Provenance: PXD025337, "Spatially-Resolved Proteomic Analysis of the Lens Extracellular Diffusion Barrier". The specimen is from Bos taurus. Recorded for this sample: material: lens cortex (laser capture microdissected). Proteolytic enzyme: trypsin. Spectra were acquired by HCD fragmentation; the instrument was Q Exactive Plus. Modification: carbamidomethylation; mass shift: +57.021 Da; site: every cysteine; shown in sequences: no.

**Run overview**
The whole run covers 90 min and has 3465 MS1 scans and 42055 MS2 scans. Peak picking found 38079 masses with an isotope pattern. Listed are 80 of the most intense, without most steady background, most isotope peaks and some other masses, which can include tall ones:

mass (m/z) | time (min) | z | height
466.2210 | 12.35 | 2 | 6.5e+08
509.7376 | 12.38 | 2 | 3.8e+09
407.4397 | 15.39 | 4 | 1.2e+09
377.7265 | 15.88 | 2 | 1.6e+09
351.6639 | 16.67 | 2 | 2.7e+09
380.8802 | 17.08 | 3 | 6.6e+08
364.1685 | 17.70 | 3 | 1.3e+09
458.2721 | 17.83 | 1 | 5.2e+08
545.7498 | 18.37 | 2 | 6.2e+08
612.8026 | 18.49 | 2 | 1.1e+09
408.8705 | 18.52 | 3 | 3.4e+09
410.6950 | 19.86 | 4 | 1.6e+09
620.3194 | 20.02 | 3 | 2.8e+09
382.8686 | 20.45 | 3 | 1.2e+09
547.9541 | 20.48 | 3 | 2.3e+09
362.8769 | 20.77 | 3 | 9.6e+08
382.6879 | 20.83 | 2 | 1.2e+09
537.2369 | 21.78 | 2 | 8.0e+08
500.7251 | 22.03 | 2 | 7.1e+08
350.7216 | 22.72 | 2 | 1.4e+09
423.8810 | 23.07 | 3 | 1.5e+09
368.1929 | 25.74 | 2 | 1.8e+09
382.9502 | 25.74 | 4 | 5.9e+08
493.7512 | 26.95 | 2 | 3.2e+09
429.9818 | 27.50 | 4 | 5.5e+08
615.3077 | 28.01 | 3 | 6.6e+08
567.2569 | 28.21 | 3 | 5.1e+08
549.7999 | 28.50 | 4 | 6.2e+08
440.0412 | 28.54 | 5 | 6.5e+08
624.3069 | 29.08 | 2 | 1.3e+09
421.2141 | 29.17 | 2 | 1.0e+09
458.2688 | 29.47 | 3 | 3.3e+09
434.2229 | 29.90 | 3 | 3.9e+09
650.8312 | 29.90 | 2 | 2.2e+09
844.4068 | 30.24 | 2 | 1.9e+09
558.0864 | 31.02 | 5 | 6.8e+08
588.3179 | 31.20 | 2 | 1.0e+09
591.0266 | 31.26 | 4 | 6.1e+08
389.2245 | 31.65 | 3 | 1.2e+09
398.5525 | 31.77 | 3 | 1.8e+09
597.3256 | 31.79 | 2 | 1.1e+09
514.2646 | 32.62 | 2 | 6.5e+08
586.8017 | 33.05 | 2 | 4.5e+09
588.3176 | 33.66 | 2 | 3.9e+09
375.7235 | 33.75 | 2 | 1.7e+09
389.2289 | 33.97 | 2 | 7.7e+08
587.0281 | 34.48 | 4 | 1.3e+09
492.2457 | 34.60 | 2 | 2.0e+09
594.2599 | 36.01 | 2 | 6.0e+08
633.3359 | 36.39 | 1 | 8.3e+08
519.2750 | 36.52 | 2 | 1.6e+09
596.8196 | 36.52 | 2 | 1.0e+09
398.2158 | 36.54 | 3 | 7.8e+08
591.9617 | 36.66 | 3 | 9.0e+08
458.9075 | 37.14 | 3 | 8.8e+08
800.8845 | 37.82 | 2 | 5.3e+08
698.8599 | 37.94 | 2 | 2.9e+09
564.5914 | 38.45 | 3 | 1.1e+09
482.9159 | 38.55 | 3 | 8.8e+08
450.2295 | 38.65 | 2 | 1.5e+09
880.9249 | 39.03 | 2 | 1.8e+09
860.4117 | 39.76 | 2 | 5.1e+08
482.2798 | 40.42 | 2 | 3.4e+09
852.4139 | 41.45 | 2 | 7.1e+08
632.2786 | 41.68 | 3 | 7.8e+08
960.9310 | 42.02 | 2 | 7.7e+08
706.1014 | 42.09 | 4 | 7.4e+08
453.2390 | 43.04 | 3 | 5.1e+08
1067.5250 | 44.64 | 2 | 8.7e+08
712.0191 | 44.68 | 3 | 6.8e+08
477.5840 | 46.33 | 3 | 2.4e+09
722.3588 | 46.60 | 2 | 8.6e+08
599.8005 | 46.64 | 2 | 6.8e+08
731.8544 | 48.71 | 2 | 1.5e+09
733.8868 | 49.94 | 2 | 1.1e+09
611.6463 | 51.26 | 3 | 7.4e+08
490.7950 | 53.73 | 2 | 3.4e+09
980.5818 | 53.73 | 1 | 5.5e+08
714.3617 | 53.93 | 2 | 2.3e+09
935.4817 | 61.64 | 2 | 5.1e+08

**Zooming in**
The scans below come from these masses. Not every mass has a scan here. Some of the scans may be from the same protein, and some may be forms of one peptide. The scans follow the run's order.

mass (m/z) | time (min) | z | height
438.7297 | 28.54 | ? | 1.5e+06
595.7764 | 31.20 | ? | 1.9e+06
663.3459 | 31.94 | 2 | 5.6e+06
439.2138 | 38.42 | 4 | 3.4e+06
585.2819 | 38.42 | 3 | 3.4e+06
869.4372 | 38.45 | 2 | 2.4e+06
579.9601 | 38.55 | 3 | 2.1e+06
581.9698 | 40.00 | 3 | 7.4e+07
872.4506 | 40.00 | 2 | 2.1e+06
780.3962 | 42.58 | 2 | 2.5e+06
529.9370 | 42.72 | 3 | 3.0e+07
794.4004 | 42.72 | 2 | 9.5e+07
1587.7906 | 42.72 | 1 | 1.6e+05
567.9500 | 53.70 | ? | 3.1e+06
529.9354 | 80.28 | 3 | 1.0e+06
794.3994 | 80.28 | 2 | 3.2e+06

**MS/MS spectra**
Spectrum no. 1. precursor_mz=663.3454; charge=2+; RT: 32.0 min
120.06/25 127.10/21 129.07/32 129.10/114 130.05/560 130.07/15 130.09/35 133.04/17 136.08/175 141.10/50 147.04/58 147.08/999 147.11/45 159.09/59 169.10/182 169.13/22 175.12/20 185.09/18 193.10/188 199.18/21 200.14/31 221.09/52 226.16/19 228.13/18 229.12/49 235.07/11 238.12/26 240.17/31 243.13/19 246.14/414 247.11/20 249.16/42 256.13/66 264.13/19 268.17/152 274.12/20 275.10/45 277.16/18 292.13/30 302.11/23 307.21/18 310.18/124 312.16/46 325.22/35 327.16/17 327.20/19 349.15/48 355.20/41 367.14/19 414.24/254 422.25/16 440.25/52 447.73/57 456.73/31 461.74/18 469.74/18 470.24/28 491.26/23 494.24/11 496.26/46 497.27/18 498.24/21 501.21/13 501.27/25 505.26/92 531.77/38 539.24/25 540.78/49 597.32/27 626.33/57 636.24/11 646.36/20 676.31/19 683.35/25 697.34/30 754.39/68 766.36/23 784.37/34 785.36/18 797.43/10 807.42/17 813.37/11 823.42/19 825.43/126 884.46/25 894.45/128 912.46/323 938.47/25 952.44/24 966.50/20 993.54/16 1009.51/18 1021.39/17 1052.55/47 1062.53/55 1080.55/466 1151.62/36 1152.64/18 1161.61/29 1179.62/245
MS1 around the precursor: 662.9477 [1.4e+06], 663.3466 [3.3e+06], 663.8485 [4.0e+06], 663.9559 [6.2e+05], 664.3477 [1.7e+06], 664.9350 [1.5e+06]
Suggested sequence: KPVDWGAASPAVQ (firm, 99%)
Protein: Gamma-crystallin S (CRYGS, P06504)
Ions assigned: {"147.08": "y1", "246.14": "y2", "414.24": "y4", "501.27": "y5", "226.16": "b2", "325.22": "b3", "440.25": "b4", "626.33": "b5", "683.35": "b6", "754.39": "b7", "825.43": "b8", "912.46": "b9", "456.73": "b9 2+", "1009.51": "b10", "505.26": "b10 2+", "1080.55": "b11", "540.78": "b11 2+", "1179.62": "b12", "129.07": "y1-H2O", "130.05": "y1-NH3", "228.13": "y2-H2O", "229.12": "y2-NH3", "307.21": "b3-H2O", "807.42": "b8-H2O", "894.45": "b9-H2O", "447.73": "b9-H2O 2+", "496.26": "b10-H2O 2+", "1062.53": "b11-H2O", "531.77": "b11-H2O 2+", "1161.61": "b12-H2O", "797.43": "a8", "884.46": "a9", "1052.55": "a11", "1151.62": "a12", "141.10": "internal PA-CO", "169.10": "internal PA", "185.09": "internal SP", "238.12": "internal ASP-H2O", "256.13": "internal ASP", "268.17": "internal PAV", "274.12": "internal DW-CO", "302.11": "internal DW", "312.16": "internal PVD", "327.16": "internal AASP", "355.20": "internal SPAV", "498.24": "internal PVDW", "159.09": "immonium W"}

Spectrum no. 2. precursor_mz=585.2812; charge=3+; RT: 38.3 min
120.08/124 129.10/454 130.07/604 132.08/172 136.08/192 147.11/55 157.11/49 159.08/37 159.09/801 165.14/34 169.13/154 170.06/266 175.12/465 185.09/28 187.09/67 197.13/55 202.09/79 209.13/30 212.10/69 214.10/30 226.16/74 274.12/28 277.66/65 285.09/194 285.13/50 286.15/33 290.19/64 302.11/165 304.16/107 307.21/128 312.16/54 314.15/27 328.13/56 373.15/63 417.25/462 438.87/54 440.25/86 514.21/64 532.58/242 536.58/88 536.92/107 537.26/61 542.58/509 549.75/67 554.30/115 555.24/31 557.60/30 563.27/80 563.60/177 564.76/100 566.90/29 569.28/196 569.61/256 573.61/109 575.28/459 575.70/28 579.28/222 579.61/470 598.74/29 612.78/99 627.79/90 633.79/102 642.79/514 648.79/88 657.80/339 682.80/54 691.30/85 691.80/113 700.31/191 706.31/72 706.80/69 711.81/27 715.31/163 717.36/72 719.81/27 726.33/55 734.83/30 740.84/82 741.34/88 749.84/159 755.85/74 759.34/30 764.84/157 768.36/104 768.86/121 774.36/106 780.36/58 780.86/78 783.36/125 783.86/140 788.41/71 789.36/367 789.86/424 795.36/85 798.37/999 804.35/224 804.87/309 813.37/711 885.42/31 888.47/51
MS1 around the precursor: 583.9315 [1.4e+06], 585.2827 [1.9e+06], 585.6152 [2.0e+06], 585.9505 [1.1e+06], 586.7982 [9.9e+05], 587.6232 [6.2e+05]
Suggested sequence: none found

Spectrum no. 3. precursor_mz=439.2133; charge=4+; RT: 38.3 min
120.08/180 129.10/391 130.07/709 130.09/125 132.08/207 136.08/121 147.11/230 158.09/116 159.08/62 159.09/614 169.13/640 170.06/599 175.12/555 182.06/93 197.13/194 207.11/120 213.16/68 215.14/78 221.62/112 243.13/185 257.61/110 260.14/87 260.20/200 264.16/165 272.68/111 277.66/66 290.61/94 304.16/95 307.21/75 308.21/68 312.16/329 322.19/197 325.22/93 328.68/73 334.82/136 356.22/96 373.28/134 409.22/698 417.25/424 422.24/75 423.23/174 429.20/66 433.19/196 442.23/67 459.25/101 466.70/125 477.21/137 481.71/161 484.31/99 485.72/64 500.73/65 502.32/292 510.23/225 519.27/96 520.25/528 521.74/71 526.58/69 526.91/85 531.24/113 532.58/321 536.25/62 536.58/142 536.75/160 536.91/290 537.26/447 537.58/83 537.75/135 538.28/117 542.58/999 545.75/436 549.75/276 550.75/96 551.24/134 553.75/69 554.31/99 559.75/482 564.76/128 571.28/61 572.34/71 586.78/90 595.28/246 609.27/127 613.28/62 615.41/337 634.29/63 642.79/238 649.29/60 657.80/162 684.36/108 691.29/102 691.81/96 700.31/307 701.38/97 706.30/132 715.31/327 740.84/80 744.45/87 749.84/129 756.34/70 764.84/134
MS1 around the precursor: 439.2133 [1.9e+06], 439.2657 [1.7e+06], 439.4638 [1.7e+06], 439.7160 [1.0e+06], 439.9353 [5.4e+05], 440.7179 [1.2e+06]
Suggested sequence: no reliable match

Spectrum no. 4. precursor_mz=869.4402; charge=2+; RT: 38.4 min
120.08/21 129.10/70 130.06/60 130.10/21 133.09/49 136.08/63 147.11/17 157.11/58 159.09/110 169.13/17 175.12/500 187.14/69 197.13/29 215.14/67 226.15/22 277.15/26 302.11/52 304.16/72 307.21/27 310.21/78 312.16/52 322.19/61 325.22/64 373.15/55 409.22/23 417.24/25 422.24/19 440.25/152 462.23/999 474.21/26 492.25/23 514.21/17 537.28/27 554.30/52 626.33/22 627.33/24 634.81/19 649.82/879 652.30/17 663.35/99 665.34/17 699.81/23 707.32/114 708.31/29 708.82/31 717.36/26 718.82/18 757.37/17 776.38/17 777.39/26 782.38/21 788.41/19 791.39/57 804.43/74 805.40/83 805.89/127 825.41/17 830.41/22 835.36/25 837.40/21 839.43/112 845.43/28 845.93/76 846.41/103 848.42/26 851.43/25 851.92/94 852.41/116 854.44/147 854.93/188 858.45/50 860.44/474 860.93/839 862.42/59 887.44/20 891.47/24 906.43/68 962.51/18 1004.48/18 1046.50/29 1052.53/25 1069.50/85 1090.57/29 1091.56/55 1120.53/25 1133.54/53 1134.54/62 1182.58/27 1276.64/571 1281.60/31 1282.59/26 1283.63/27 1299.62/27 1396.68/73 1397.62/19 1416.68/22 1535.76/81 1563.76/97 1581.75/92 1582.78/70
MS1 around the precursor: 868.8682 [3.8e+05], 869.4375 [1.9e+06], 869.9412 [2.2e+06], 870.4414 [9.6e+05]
Suggested sequence: KPVDWGAASPAVQSFR with a sodium ion in place of a proton (+21.982 Da); the site is not settled (good, 90%)
Protein: Gamma-crystallin S (CRYGS, P06504)
Ions assigned: {"175.12": "y1", "322.19": "y2", "409.22": "y3", "537.28": "y4", "804.43": "y7", "891.47": "y8", "962.51": "y9", "1090.57": "y11", "1276.64": "y12", "707.32": "y13 2+", "805.40": "y15 2+", "226.15": "b2", "325.22": "b3", "462.23": "b4", "776.38": "b7", "665.34": "b13 2+", "1416.68": "b14", "1563.76": "b15", "782.38": "b15 2+", "157.11": "y1-H2O", "307.21": "b3-H2O", "1535.76": "a15", "860.44": "precursor-H2O 2+", "860.93": "precursor-NH3 2+", "169.13": "internal PV-CO", "197.13": "internal PV", "120.08": "immonium F", "159.09": "immonium W"}

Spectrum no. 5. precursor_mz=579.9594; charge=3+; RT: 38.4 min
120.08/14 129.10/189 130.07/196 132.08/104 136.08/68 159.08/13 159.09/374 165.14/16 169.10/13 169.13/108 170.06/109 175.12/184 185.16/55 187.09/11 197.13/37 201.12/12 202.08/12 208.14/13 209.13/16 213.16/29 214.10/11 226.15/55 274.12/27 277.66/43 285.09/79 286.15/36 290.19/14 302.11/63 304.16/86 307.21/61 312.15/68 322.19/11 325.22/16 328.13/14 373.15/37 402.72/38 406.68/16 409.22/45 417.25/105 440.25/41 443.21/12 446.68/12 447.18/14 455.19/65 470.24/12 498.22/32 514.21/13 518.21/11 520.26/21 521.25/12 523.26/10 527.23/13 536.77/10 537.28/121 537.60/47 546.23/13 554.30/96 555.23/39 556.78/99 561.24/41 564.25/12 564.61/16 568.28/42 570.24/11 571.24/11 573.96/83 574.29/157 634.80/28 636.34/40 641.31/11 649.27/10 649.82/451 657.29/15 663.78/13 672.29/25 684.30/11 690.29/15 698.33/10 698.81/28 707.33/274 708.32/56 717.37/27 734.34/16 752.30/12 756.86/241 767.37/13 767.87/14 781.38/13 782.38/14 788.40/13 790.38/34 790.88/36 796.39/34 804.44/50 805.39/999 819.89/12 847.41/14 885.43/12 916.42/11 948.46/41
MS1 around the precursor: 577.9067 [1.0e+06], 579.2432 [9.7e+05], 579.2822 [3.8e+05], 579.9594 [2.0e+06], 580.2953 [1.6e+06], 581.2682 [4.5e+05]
The same neutral mass and time as scan 4, whose b3, b15 2+, y2, y3, y4, y7, y13 2+ and y15 2+ are here too. So it is probably the same peptide, though this scan can't settle it alone.
Suggested sequence: no reliable match

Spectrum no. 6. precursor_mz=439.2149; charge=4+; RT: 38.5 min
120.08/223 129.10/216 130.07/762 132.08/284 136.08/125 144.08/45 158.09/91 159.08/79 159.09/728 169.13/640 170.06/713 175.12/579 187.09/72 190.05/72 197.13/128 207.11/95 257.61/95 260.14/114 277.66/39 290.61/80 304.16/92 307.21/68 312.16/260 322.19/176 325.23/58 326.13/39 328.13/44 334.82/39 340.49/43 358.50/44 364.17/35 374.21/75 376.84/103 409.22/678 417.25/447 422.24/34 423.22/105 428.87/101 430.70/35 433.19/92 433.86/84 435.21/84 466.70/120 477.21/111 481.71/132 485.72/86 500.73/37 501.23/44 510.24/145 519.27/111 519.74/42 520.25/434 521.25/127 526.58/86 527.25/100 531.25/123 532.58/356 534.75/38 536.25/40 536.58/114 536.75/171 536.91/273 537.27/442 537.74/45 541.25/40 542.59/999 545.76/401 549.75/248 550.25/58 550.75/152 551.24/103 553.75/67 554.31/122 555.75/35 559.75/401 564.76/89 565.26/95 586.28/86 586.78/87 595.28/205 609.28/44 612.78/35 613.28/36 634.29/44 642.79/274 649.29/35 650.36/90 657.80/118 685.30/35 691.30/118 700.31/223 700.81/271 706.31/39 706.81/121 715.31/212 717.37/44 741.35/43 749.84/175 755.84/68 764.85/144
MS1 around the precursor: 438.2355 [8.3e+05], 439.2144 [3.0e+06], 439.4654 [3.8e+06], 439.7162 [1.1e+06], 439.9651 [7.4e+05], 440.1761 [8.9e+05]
Suggested sequence: no peptide assigned

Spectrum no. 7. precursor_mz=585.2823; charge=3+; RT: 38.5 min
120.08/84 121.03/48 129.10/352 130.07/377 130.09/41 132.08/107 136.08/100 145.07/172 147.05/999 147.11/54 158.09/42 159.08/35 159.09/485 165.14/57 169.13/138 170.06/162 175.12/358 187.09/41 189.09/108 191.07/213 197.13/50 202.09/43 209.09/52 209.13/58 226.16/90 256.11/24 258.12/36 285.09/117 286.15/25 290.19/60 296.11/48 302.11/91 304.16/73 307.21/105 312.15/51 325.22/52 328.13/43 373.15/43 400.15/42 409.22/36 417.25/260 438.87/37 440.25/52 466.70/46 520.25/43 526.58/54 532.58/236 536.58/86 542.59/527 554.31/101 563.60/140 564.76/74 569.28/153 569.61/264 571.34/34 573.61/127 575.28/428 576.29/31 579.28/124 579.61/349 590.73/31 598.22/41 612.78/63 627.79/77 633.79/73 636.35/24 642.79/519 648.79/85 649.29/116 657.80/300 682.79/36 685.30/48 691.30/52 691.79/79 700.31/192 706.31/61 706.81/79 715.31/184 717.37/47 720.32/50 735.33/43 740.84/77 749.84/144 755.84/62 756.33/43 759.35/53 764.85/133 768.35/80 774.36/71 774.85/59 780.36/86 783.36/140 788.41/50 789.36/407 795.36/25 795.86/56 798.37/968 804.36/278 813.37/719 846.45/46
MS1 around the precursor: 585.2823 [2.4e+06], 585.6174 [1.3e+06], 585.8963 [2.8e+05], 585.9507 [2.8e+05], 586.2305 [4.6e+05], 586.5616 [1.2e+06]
Suggested sequence: no confident match

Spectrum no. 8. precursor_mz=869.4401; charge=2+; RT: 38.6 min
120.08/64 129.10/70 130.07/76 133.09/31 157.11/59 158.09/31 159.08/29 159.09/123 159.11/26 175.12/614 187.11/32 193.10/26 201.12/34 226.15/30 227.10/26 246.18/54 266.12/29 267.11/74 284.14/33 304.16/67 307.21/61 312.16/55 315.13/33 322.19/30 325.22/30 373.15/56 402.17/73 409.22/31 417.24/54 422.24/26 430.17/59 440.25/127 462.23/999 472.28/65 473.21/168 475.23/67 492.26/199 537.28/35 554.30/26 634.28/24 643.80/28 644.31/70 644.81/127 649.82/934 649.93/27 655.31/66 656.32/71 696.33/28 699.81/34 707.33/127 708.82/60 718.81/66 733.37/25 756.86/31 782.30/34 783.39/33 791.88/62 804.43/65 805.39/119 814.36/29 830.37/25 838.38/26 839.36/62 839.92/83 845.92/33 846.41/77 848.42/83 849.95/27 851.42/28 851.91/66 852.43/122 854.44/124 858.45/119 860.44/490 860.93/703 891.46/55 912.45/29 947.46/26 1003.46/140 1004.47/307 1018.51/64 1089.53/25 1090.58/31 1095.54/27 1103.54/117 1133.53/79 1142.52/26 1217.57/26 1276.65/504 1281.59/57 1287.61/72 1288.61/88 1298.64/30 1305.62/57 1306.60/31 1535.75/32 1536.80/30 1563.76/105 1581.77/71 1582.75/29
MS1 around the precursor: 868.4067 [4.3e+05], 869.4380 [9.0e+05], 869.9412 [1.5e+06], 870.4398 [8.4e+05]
Same precursor as scan 4 and at about the same time. Recurring here: that scan's y3, y4, y7, y8, y11, y12, y13 2+ and y15 2+.
Suggested sequence: KPVDWGAASPAVQSFR + a sodium ion in place of a proton (+21.982 Da) (site open) (good, 90%)
Protein: Gamma-crystallin S (CRYGS, P06504)
Ions assigned: {"175.12": "y1", "322.19": "y2", "409.22": "y3", "537.28": "y4", "804.43": "y7", "891.46": "y8", "1090.58": "y11", "1276.65": "y12", "707.33": "y13 2+", "756.86": "y14 2+", "805.39": "y15 2+", "226.15": "b2", "325.22": "b3", "462.23": "b4", "1563.76": "b15", "157.11": "y1-H2O", "158.09": "y1-NH3", "307.21": "b3-H2O", "830.37": "b8-NH3", "656.32": "b13-H2O 2+", "1535.75": "a15", "860.44": "precursor-H2O 2+", "860.93": "precursor-NH3 2+", "159.08": "internal AS", "120.08": "immonium F", "159.09": "immonium W"}

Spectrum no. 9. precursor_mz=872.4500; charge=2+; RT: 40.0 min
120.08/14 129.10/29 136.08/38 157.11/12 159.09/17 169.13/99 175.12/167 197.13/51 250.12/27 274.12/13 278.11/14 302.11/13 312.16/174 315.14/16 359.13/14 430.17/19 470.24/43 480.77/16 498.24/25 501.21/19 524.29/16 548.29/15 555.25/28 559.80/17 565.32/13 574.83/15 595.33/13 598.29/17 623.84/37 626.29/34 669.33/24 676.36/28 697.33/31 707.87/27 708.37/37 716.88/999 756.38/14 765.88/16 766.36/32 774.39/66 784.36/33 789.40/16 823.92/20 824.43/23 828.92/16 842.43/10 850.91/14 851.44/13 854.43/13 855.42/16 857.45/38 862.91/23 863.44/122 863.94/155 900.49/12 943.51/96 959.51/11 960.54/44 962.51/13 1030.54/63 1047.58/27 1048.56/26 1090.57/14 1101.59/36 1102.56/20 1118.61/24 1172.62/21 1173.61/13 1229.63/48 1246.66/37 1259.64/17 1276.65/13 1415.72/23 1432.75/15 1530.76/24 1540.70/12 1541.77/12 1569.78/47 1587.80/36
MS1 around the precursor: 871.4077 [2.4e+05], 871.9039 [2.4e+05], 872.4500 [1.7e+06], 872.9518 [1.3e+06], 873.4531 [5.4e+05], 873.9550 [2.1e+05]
Suggested sequence: PVDWGAASPAVQSFRR (firm, 99%)
Protein: Gamma-crystallin S (CRYGS, P06504)
Ions assigned: {"175.12": "y1", "565.32": "y4", "960.54": "y8", "480.77": "y8 2+", "1047.58": "y9", "524.29": "y9 2+", "1118.61": "y10", "559.80": "y10 2+", "595.33": "y11 2+", "1246.66": "y12", "623.84": "y12 2+", "1432.75": "y13", "716.88": "y13 2+", "774.39": "y14 2+", "823.92": "y15 2+", "197.13": "b2", "312.16": "b3", "498.24": "b4", "555.25": "b5", "626.29": "b6", "697.33": "b7", "784.36": "b8", "1569.78": "b15", "157.11": "y1-H2O", "548.29": "y4-NH3", "676.36": "y5-NH3", "943.51": "y8-NH3", "1030.54": "y9-NH3", "1101.59": "y10-NH3", "1172.62": "y11-NH3", "1229.63": "y12-NH3", "1415.72": "y13-NH3", "707.87": "y13-H2O 2+", "708.37": "y13-NH3 2+", "1530.76": "y14-NH3", "765.88": "y14-NH3 2+", "766.36": "b8-H2O", "169.13": "a2", "470.24": "a4", "669.33": "a7", "863.44": "precursor-H2O 2+", "863.94": "precursor-NH3 2+", "274.12": "internal DW-CO", "302.11": "internal DW", "315.14": "internal WGA", "430.17": "internal DWGA", "120.08": "immonium F", "159.09": "immonium W", "824.43": "y15 2+ isotope"}

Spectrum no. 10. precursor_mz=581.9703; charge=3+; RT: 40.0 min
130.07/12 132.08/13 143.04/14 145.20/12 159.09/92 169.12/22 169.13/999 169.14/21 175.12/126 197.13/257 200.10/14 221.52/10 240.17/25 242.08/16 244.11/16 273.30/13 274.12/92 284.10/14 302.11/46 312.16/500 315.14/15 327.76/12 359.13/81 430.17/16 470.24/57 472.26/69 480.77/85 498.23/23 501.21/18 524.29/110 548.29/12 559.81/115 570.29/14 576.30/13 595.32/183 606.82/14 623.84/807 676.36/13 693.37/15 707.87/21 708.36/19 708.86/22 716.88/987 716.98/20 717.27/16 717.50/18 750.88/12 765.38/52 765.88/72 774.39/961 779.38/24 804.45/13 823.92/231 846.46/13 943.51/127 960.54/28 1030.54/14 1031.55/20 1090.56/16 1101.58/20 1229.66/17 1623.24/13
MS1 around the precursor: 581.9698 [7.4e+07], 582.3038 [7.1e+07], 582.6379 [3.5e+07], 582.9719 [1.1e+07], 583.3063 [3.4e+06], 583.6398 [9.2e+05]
The same neutral mass as scan 9, at another charge and at about the same time. The peaks in common include that scan's y8 2+, y9 2+, y10 2+, y11 2+, y12 2+, y13 2+, y14 2+ and y15 2+.
Suggested sequence: PVDWGAASPAVQSFRR (firm, 99%)
Protein: Gamma-crystallin S (CRYGS, P06504)
Ions assigned: {"175.12": "y1", "693.37": "y5", "960.54": "y8", "480.77": "y8 2+", "524.29": "y9 2+", "559.81": "y10 2+", "595.32": "y11 2+", "623.84": "y12 2+", "716.88": "y13 2+", "774.39": "y14 2+", "823.92": "y15 2+", "197.13": "b2", "312.16": "b3", "498.23": "b4", "548.29": "y4-NH3", "676.36": "y5-NH3", "846.46": "y7-NH3", "943.51": "y8-NH3", "472.26": "y8-NH3 2+", "1030.54": "y9-NH3", "1101.58": "y10-NH3", "707.87": "y13-H2O 2+", "708.36": "y13-NH3 2+", "765.38": "y14-H2O 2+", "765.88": "y14-NH3 2+", "169.13": "a2", "470.24": "a4", "576.30": "precursor-NH3 3+", "200.10": "internal GAA", "244.11": "internal WG", "274.12": "internal DW-CO", "302.11": "internal DW", "315.14": "internal WGA", "359.13": "internal DWG", "159.09": "immonium W", "708.86": "y13-NH3 2+ isotope"}

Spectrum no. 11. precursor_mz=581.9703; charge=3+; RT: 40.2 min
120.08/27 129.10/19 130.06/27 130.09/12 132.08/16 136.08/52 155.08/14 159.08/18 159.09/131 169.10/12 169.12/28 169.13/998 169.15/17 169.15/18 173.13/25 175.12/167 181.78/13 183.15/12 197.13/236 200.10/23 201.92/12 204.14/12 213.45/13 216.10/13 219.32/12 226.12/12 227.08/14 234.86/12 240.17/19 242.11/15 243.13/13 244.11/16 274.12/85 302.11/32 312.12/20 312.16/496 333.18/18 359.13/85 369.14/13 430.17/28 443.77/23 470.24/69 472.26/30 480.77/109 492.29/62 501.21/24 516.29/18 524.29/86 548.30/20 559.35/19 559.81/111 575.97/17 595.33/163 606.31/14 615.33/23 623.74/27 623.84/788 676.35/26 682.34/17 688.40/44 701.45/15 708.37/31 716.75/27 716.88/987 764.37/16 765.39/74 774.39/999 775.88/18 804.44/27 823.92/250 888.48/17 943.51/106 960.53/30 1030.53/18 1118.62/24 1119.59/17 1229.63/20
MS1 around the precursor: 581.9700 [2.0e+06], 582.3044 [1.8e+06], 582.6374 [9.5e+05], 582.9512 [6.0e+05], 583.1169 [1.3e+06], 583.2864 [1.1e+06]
The same precursor as scan 10 and at about the same time. The peaks in common include scan 10's y8 2+, y9 2+, y10 2+, y11 2+, y12 2+, y13 2+, y14 2+ and y15 2+.
Suggested sequence: PVDWGAASPAVQSFRR (firm, 99%)
Protein: Gamma-crystallin S (CRYGS, P06504)
Ions assigned: {"175.12": "y1", "960.53": "y8", "480.77": "y8 2+", "524.29": "y9 2+", "559.81": "y10 2+", "595.33": "y11 2+", "623.84": "y12 2+", "716.88": "y13 2+", "774.39": "y14 2+", "823.92": "y15 2+", "197.13": "b2", "312.16": "b3", "548.30": "y4-NH3", "676.35": "y5-NH3", "943.51": "y8-NH3", "472.26": "y8-NH3 2+", "1229.63": "y12-NH3", "615.33": "y12-NH3 2+", "708.37": "y13-NH3 2+", "765.39": "y14-H2O 2+", "169.13": "a2", "575.97": "precursor-H2O 3+", "169.10": "internal PA", "200.10": "internal GAA", "216.10": "internal QS", "244.11": "internal WG", "274.12": "internal DW-CO", "302.11": "internal DW", "359.13": "internal DWG", "430.17": "internal DWGA", "120.08": "immonium F", "159.09": "immonium W"}

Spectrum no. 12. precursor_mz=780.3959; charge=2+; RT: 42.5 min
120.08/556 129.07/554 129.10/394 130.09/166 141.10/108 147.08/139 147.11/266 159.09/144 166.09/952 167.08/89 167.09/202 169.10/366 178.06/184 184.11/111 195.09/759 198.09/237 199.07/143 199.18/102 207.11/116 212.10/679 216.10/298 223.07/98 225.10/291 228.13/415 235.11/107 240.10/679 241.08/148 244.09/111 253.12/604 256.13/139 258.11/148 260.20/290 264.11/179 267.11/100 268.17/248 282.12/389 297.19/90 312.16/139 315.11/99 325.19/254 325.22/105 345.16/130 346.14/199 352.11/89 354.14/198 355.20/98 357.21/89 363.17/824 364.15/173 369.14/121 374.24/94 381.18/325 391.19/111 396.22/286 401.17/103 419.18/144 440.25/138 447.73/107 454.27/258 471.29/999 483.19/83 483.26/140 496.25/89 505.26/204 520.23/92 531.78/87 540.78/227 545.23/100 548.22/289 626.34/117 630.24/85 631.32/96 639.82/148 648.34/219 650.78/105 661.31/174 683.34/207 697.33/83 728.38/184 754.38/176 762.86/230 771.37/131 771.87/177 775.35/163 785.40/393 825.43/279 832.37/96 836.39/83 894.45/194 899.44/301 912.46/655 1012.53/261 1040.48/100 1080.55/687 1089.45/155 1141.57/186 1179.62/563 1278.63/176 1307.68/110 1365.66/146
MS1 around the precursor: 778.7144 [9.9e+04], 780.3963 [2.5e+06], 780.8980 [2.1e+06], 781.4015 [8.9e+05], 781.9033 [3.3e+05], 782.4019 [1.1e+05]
Compared with scan 1, the neutral mass is about 234.10 Da heavier. Shared peaks include scan 1's b5, b7, b8, b9, b10 2+, b11, b11 2+ and b12. Moved by the same mass: scan 1's y1 to 381.18 (y3 here), y4 to 648.34 (y6 here).
Suggested sequence: KPVDWGAASPAVQSF (firm, 99%)
Protein: Gamma-crystallin S (CRYGS, P06504)
Ions assigned: {"166.09": "y1", "253.12": "y2", "381.18": "y3", "648.34": "y6", "325.22": "b3", "440.25": "b4", "626.34": "b5", "754.38": "b7", "825.43": "b8", "912.46": "b9", "505.26": "b10 2+", "1080.55": "b11", "540.78": "b11 2+", "1179.62": "b12", "1307.68": "b13", "235.11": "y2-H2O", "363.17": "y3-H2O", "364.15": "y3-NH3", "894.45": "b9-H2O", "447.73": "b9-H2O 2+", "496.25": "b10-H2O 2+", "531.78": "b11-H2O 2+", "256.13": "internal ASP", "268.17": "internal PAV", "312.16": "internal PVD", "355.20": "internal SPAV", "396.22": "internal PAVQ", "483.26": "internal PAVQS", "120.08": "immonium F", "159.09": "immonium W"}

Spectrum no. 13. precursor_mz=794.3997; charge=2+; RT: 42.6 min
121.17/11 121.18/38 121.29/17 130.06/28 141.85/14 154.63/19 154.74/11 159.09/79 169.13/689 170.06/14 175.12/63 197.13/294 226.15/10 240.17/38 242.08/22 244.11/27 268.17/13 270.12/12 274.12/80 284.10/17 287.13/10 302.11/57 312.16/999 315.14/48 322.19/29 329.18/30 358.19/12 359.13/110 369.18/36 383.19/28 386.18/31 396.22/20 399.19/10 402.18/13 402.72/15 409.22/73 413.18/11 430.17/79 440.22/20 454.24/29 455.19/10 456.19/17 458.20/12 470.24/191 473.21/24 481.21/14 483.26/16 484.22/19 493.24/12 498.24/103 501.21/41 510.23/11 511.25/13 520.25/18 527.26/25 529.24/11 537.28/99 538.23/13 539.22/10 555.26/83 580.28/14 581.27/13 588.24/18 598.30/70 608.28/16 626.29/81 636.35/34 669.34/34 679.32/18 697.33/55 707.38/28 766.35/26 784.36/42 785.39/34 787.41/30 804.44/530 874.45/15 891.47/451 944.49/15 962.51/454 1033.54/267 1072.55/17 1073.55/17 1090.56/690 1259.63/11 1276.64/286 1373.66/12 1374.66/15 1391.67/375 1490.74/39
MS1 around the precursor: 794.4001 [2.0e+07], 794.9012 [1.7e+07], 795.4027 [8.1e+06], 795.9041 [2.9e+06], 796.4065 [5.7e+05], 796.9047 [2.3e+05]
Against scan 9, the neutral mass is about 156.10 Da lighter. The peaks in common include that scan's b2, b3, b4, b5, b6, b7, b8 and y1. Moved by the same mass, divided by the ion's charge: scan 9's y4 to 409.22 (y3 here), y8 to 804.44 (y7 here), y8 2+ to 402.72 (y7 2+ here), y9 to 891.47 (y8 here), y10 to 962.51 (y9 here).
Suggested sequence: PVDWGAASPAVQSFR (firm, 99%)
Protein: Gamma-crystallin S (CRYGS, P06504)
Ions assigned: {"175.12": "y1", "322.19": "y2", "409.22": "y3", "537.28": "y4", "636.35": "y5", "707.38": "y6", "804.44": "y7", "402.72": "y7 2+", "891.47": "y8", "962.51": "y9", "1033.54": "y10", "1090.56": "y11", "1276.64": "y12", "1391.67": "y13", "1490.74": "y14", "197.13": "b2", "312.16": "b3", "498.24": "b4", "555.26": "b5", "626.29": "b6", "697.33": "b7", "784.36": "b8", "520.25": "y4-NH3", "787.41": "y7-NH3", "874.45": "y8-NH3", "944.49": "y9-H2O", "1072.55": "y11-H2O", "1073.55": "y11-NH3", "1259.63": "y12-NH3", "1373.66": "y13-H2O", "1374.66": "y13-NH3", "608.28": "b6-H2O", "679.32": "b7-H2O", "766.35": "b8-H2O", "169.13": "a2", "470.24": "a4", "527.26": "a5", "598.30": "a6", "669.34": "a7", "244.11": "internal WG", "268.17": "internal PAV", "274.12": "internal DW-CO", "287.13": "internal GAAS", "302.11": "internal DW", "315.14": "internal WGA", "359.13": "internal DWG", "386.18": "internal WGAA", "396.22": "internal PAVQ", "430.17": "internal DWGA", "458.20": "internal VDWG", "483.26": "internal PAVQS", "159.09": "immonium W"}

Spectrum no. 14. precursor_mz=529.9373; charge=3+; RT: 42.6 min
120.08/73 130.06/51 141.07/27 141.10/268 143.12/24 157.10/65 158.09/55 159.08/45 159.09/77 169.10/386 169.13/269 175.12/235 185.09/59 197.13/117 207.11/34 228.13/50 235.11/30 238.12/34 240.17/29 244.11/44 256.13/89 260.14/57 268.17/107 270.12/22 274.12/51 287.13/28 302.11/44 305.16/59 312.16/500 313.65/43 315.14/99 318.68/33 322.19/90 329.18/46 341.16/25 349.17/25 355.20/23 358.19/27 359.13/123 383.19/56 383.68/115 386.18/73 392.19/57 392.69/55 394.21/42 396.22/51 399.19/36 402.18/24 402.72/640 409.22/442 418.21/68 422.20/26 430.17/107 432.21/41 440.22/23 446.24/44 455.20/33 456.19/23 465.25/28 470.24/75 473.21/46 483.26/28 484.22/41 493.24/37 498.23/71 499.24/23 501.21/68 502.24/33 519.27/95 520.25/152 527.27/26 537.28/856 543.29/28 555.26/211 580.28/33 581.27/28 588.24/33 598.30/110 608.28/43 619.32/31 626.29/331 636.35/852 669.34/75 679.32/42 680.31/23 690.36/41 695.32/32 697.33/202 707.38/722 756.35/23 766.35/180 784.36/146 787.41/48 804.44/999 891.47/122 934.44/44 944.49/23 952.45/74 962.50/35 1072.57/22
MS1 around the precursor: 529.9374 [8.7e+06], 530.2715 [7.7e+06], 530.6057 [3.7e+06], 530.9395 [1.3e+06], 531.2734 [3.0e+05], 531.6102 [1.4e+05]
The same neutral mass as scan 13, in a different charge state and at about the same time. The peaks in common include scan 13's y3, y4, y5, y6, y7, y7 2+, y8 and y9.
Suggested sequence: PVDWGAASPAVQSFR (firm, 99%)
Protein: Gamma-crystallin S (CRYGS, P06504)
Ions assigned: {"175.12": "y1", "322.19": "y2", "409.22": "y3", "537.28": "y4", "636.35": "y5", "318.68": "y5 2+", "707.38": "y6", "804.44": "y7", "402.72": "y7 2+", "891.47": "y8", "446.24": "y8 2+", "962.50": "y9", "197.13": "b2", "312.16": "b3", "498.23": "b4", "555.26": "b5", "626.29": "b6", "697.33": "b7", "784.36": "b8", "952.45": "b10", "158.09": "y1-NH3", "305.16": "y2-NH3", "392.19": "y3-NH3", "519.27": "y4-H2O", "520.25": "y4-NH3", "260.14": "y4-H2O 2+", "619.32": "y5-NH3", "690.36": "y6-NH3", "787.41": "y7-NH3", "394.21": "y7-NH3 2+", "944.49": "y9-H2O", "608.28": "b6-H2O", "679.32": "b7-H2O", "766.35": "b8-H2O", "934.44": "b10-H2O", "169.13": "a2", "470.24": "a4", "598.30": "a6", "669.34": "a7", "141.07": "internal AS-H2O", "141.10": "internal PA-CO", "157.10": "internal SP-CO", "159.08": "internal AS", "169.10": "internal PA", "185.09": "internal SP", "207.11": "internal SF-CO", "228.13": "internal VQ", "235.11": "internal SF", "238.12": "internal ASP-H2O", "244.11": "internal WG", "256.13": "internal ASP", "268.17": "internal PAV", "274.12": "internal DW-CO", "287.13": "internal GAAS", "302.11": "internal DW", "315.14": "internal WGA", "355.20": "internal SPAV", "359.13": "internal DWG", "386.18": "internal WGAA", "396.22": "internal PAVQ", "430.17": "internal DWGA", "483.26": "internal PAVQS", "120.08": "immonium F", "159.09": "immonium W"}

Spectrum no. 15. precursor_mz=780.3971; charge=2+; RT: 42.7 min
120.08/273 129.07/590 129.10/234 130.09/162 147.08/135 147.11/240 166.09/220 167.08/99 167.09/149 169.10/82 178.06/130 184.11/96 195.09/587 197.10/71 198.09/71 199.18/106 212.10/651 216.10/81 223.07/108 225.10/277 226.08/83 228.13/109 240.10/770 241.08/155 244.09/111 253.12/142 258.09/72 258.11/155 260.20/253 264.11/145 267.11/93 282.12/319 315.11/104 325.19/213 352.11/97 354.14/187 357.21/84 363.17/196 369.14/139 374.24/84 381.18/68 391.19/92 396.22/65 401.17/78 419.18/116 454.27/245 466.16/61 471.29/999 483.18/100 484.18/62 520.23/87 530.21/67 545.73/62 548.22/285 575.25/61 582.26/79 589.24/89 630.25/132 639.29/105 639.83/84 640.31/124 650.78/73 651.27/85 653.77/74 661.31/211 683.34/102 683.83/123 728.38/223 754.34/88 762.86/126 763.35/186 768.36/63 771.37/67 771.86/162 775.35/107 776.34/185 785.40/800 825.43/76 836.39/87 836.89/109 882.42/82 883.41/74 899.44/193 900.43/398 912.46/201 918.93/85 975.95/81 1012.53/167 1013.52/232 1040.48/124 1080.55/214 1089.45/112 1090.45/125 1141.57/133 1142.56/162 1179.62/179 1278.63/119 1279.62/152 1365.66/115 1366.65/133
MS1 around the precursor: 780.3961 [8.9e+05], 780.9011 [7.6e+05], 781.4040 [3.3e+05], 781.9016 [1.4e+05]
The same precursor as scan 12 and at about the same time. Recurring here: that scan's b8, b9, b11, b12, y1, y2 and y3.
Suggested sequence: KPVDWGAASPAVQSF (good, 90%)
Protein: Gamma-crystallin S (CRYGS, P06504)
Ions assigned: {"166.09": "y1", "253.12": "y2", "381.18": "y3", "825.43": "b8", "912.46": "b9", "1080.55": "b11", "1179.62": "b12", "363.17": "y3-H2O", "120.08": "immonium F"}

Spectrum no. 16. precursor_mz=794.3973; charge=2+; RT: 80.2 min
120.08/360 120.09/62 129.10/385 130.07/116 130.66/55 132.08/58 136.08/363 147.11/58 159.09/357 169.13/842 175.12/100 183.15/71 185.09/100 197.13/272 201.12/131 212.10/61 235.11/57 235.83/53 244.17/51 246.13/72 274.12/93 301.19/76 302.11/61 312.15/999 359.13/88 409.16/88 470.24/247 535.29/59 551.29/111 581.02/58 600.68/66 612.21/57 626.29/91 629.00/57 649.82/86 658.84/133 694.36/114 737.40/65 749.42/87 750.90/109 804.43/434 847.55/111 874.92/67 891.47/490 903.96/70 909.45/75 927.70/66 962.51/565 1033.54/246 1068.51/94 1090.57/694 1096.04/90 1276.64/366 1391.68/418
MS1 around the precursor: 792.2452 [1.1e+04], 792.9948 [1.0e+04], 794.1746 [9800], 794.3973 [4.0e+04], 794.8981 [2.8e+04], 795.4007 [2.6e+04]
The same precursor as scan 13, but 38 min later. The peaks in common include scan 13's y1, y7, y8, y9, y10, y11, y12 and y13.
Suggested sequence: PVDWGAASPAVQSFR (firm, 99%)
Protein: Gamma-crystallin S (CRYGS, P06504)
Ions assigned: {"175.12": "y1", "804.43": "y7", "891.47": "y8", "962.51": "y9", "1033.54": "y10", "1090.57": "y11", "1276.64": "y12", "1391.68": "y13", "197.13": "b2", "312.15": "b3", "626.29": "b6", "169.13": "a2", "185.09": "internal SP", "235.11": "internal SF", "274.12": "internal DW-CO", "302.11": "internal DW", "359.13": "internal DWG", "120.08": "immonium F", "159.09": "immonium W"}

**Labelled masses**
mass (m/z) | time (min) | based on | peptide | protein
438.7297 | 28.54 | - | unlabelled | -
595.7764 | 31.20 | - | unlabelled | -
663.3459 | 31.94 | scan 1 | KPVDWGAASPAVQ | CRYGS
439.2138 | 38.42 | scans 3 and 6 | unlabelled | -
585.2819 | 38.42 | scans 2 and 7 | unlabelled | -
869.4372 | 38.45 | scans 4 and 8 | KPVDWGAASPAVQSFR, carrying a sodium ion in place of a proton (+21.982 Da) at an undetermined site | CRYGS
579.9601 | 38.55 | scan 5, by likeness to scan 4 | KPVDWGAASPAVQSFR and a sodium ion in place of a proton (+21.982 Da), position not fixed by the fragments | CRYGS
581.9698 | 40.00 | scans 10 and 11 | PVDWGAASPAVQSFRR | CRYGS
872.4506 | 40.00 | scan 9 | PVDWGAASPAVQSFRR | CRYGS
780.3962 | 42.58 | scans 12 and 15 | KPVDWGAASPAVQSF | CRYGS
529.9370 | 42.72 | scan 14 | PVDWGAASPAVQSFR | CRYGS
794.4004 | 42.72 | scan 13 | PVDWGAASPAVQSFR | CRYGS
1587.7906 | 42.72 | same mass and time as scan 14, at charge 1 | PVDWGAASPAVQSFR | CRYGS
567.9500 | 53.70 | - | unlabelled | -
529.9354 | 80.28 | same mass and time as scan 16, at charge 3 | PVDWGAASPAVQSFR | CRYGS
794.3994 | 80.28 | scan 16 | PVDWGAASPAVQSFR | CRYGS

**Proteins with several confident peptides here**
- Scans 1, 4, 8, 9, 10, 11, 12, 13, 14, 15 and 16: 5 peptides of Gamma-crystallin S (CRYGS, P06504). These scans cover residues 159-175 of its 178 residues.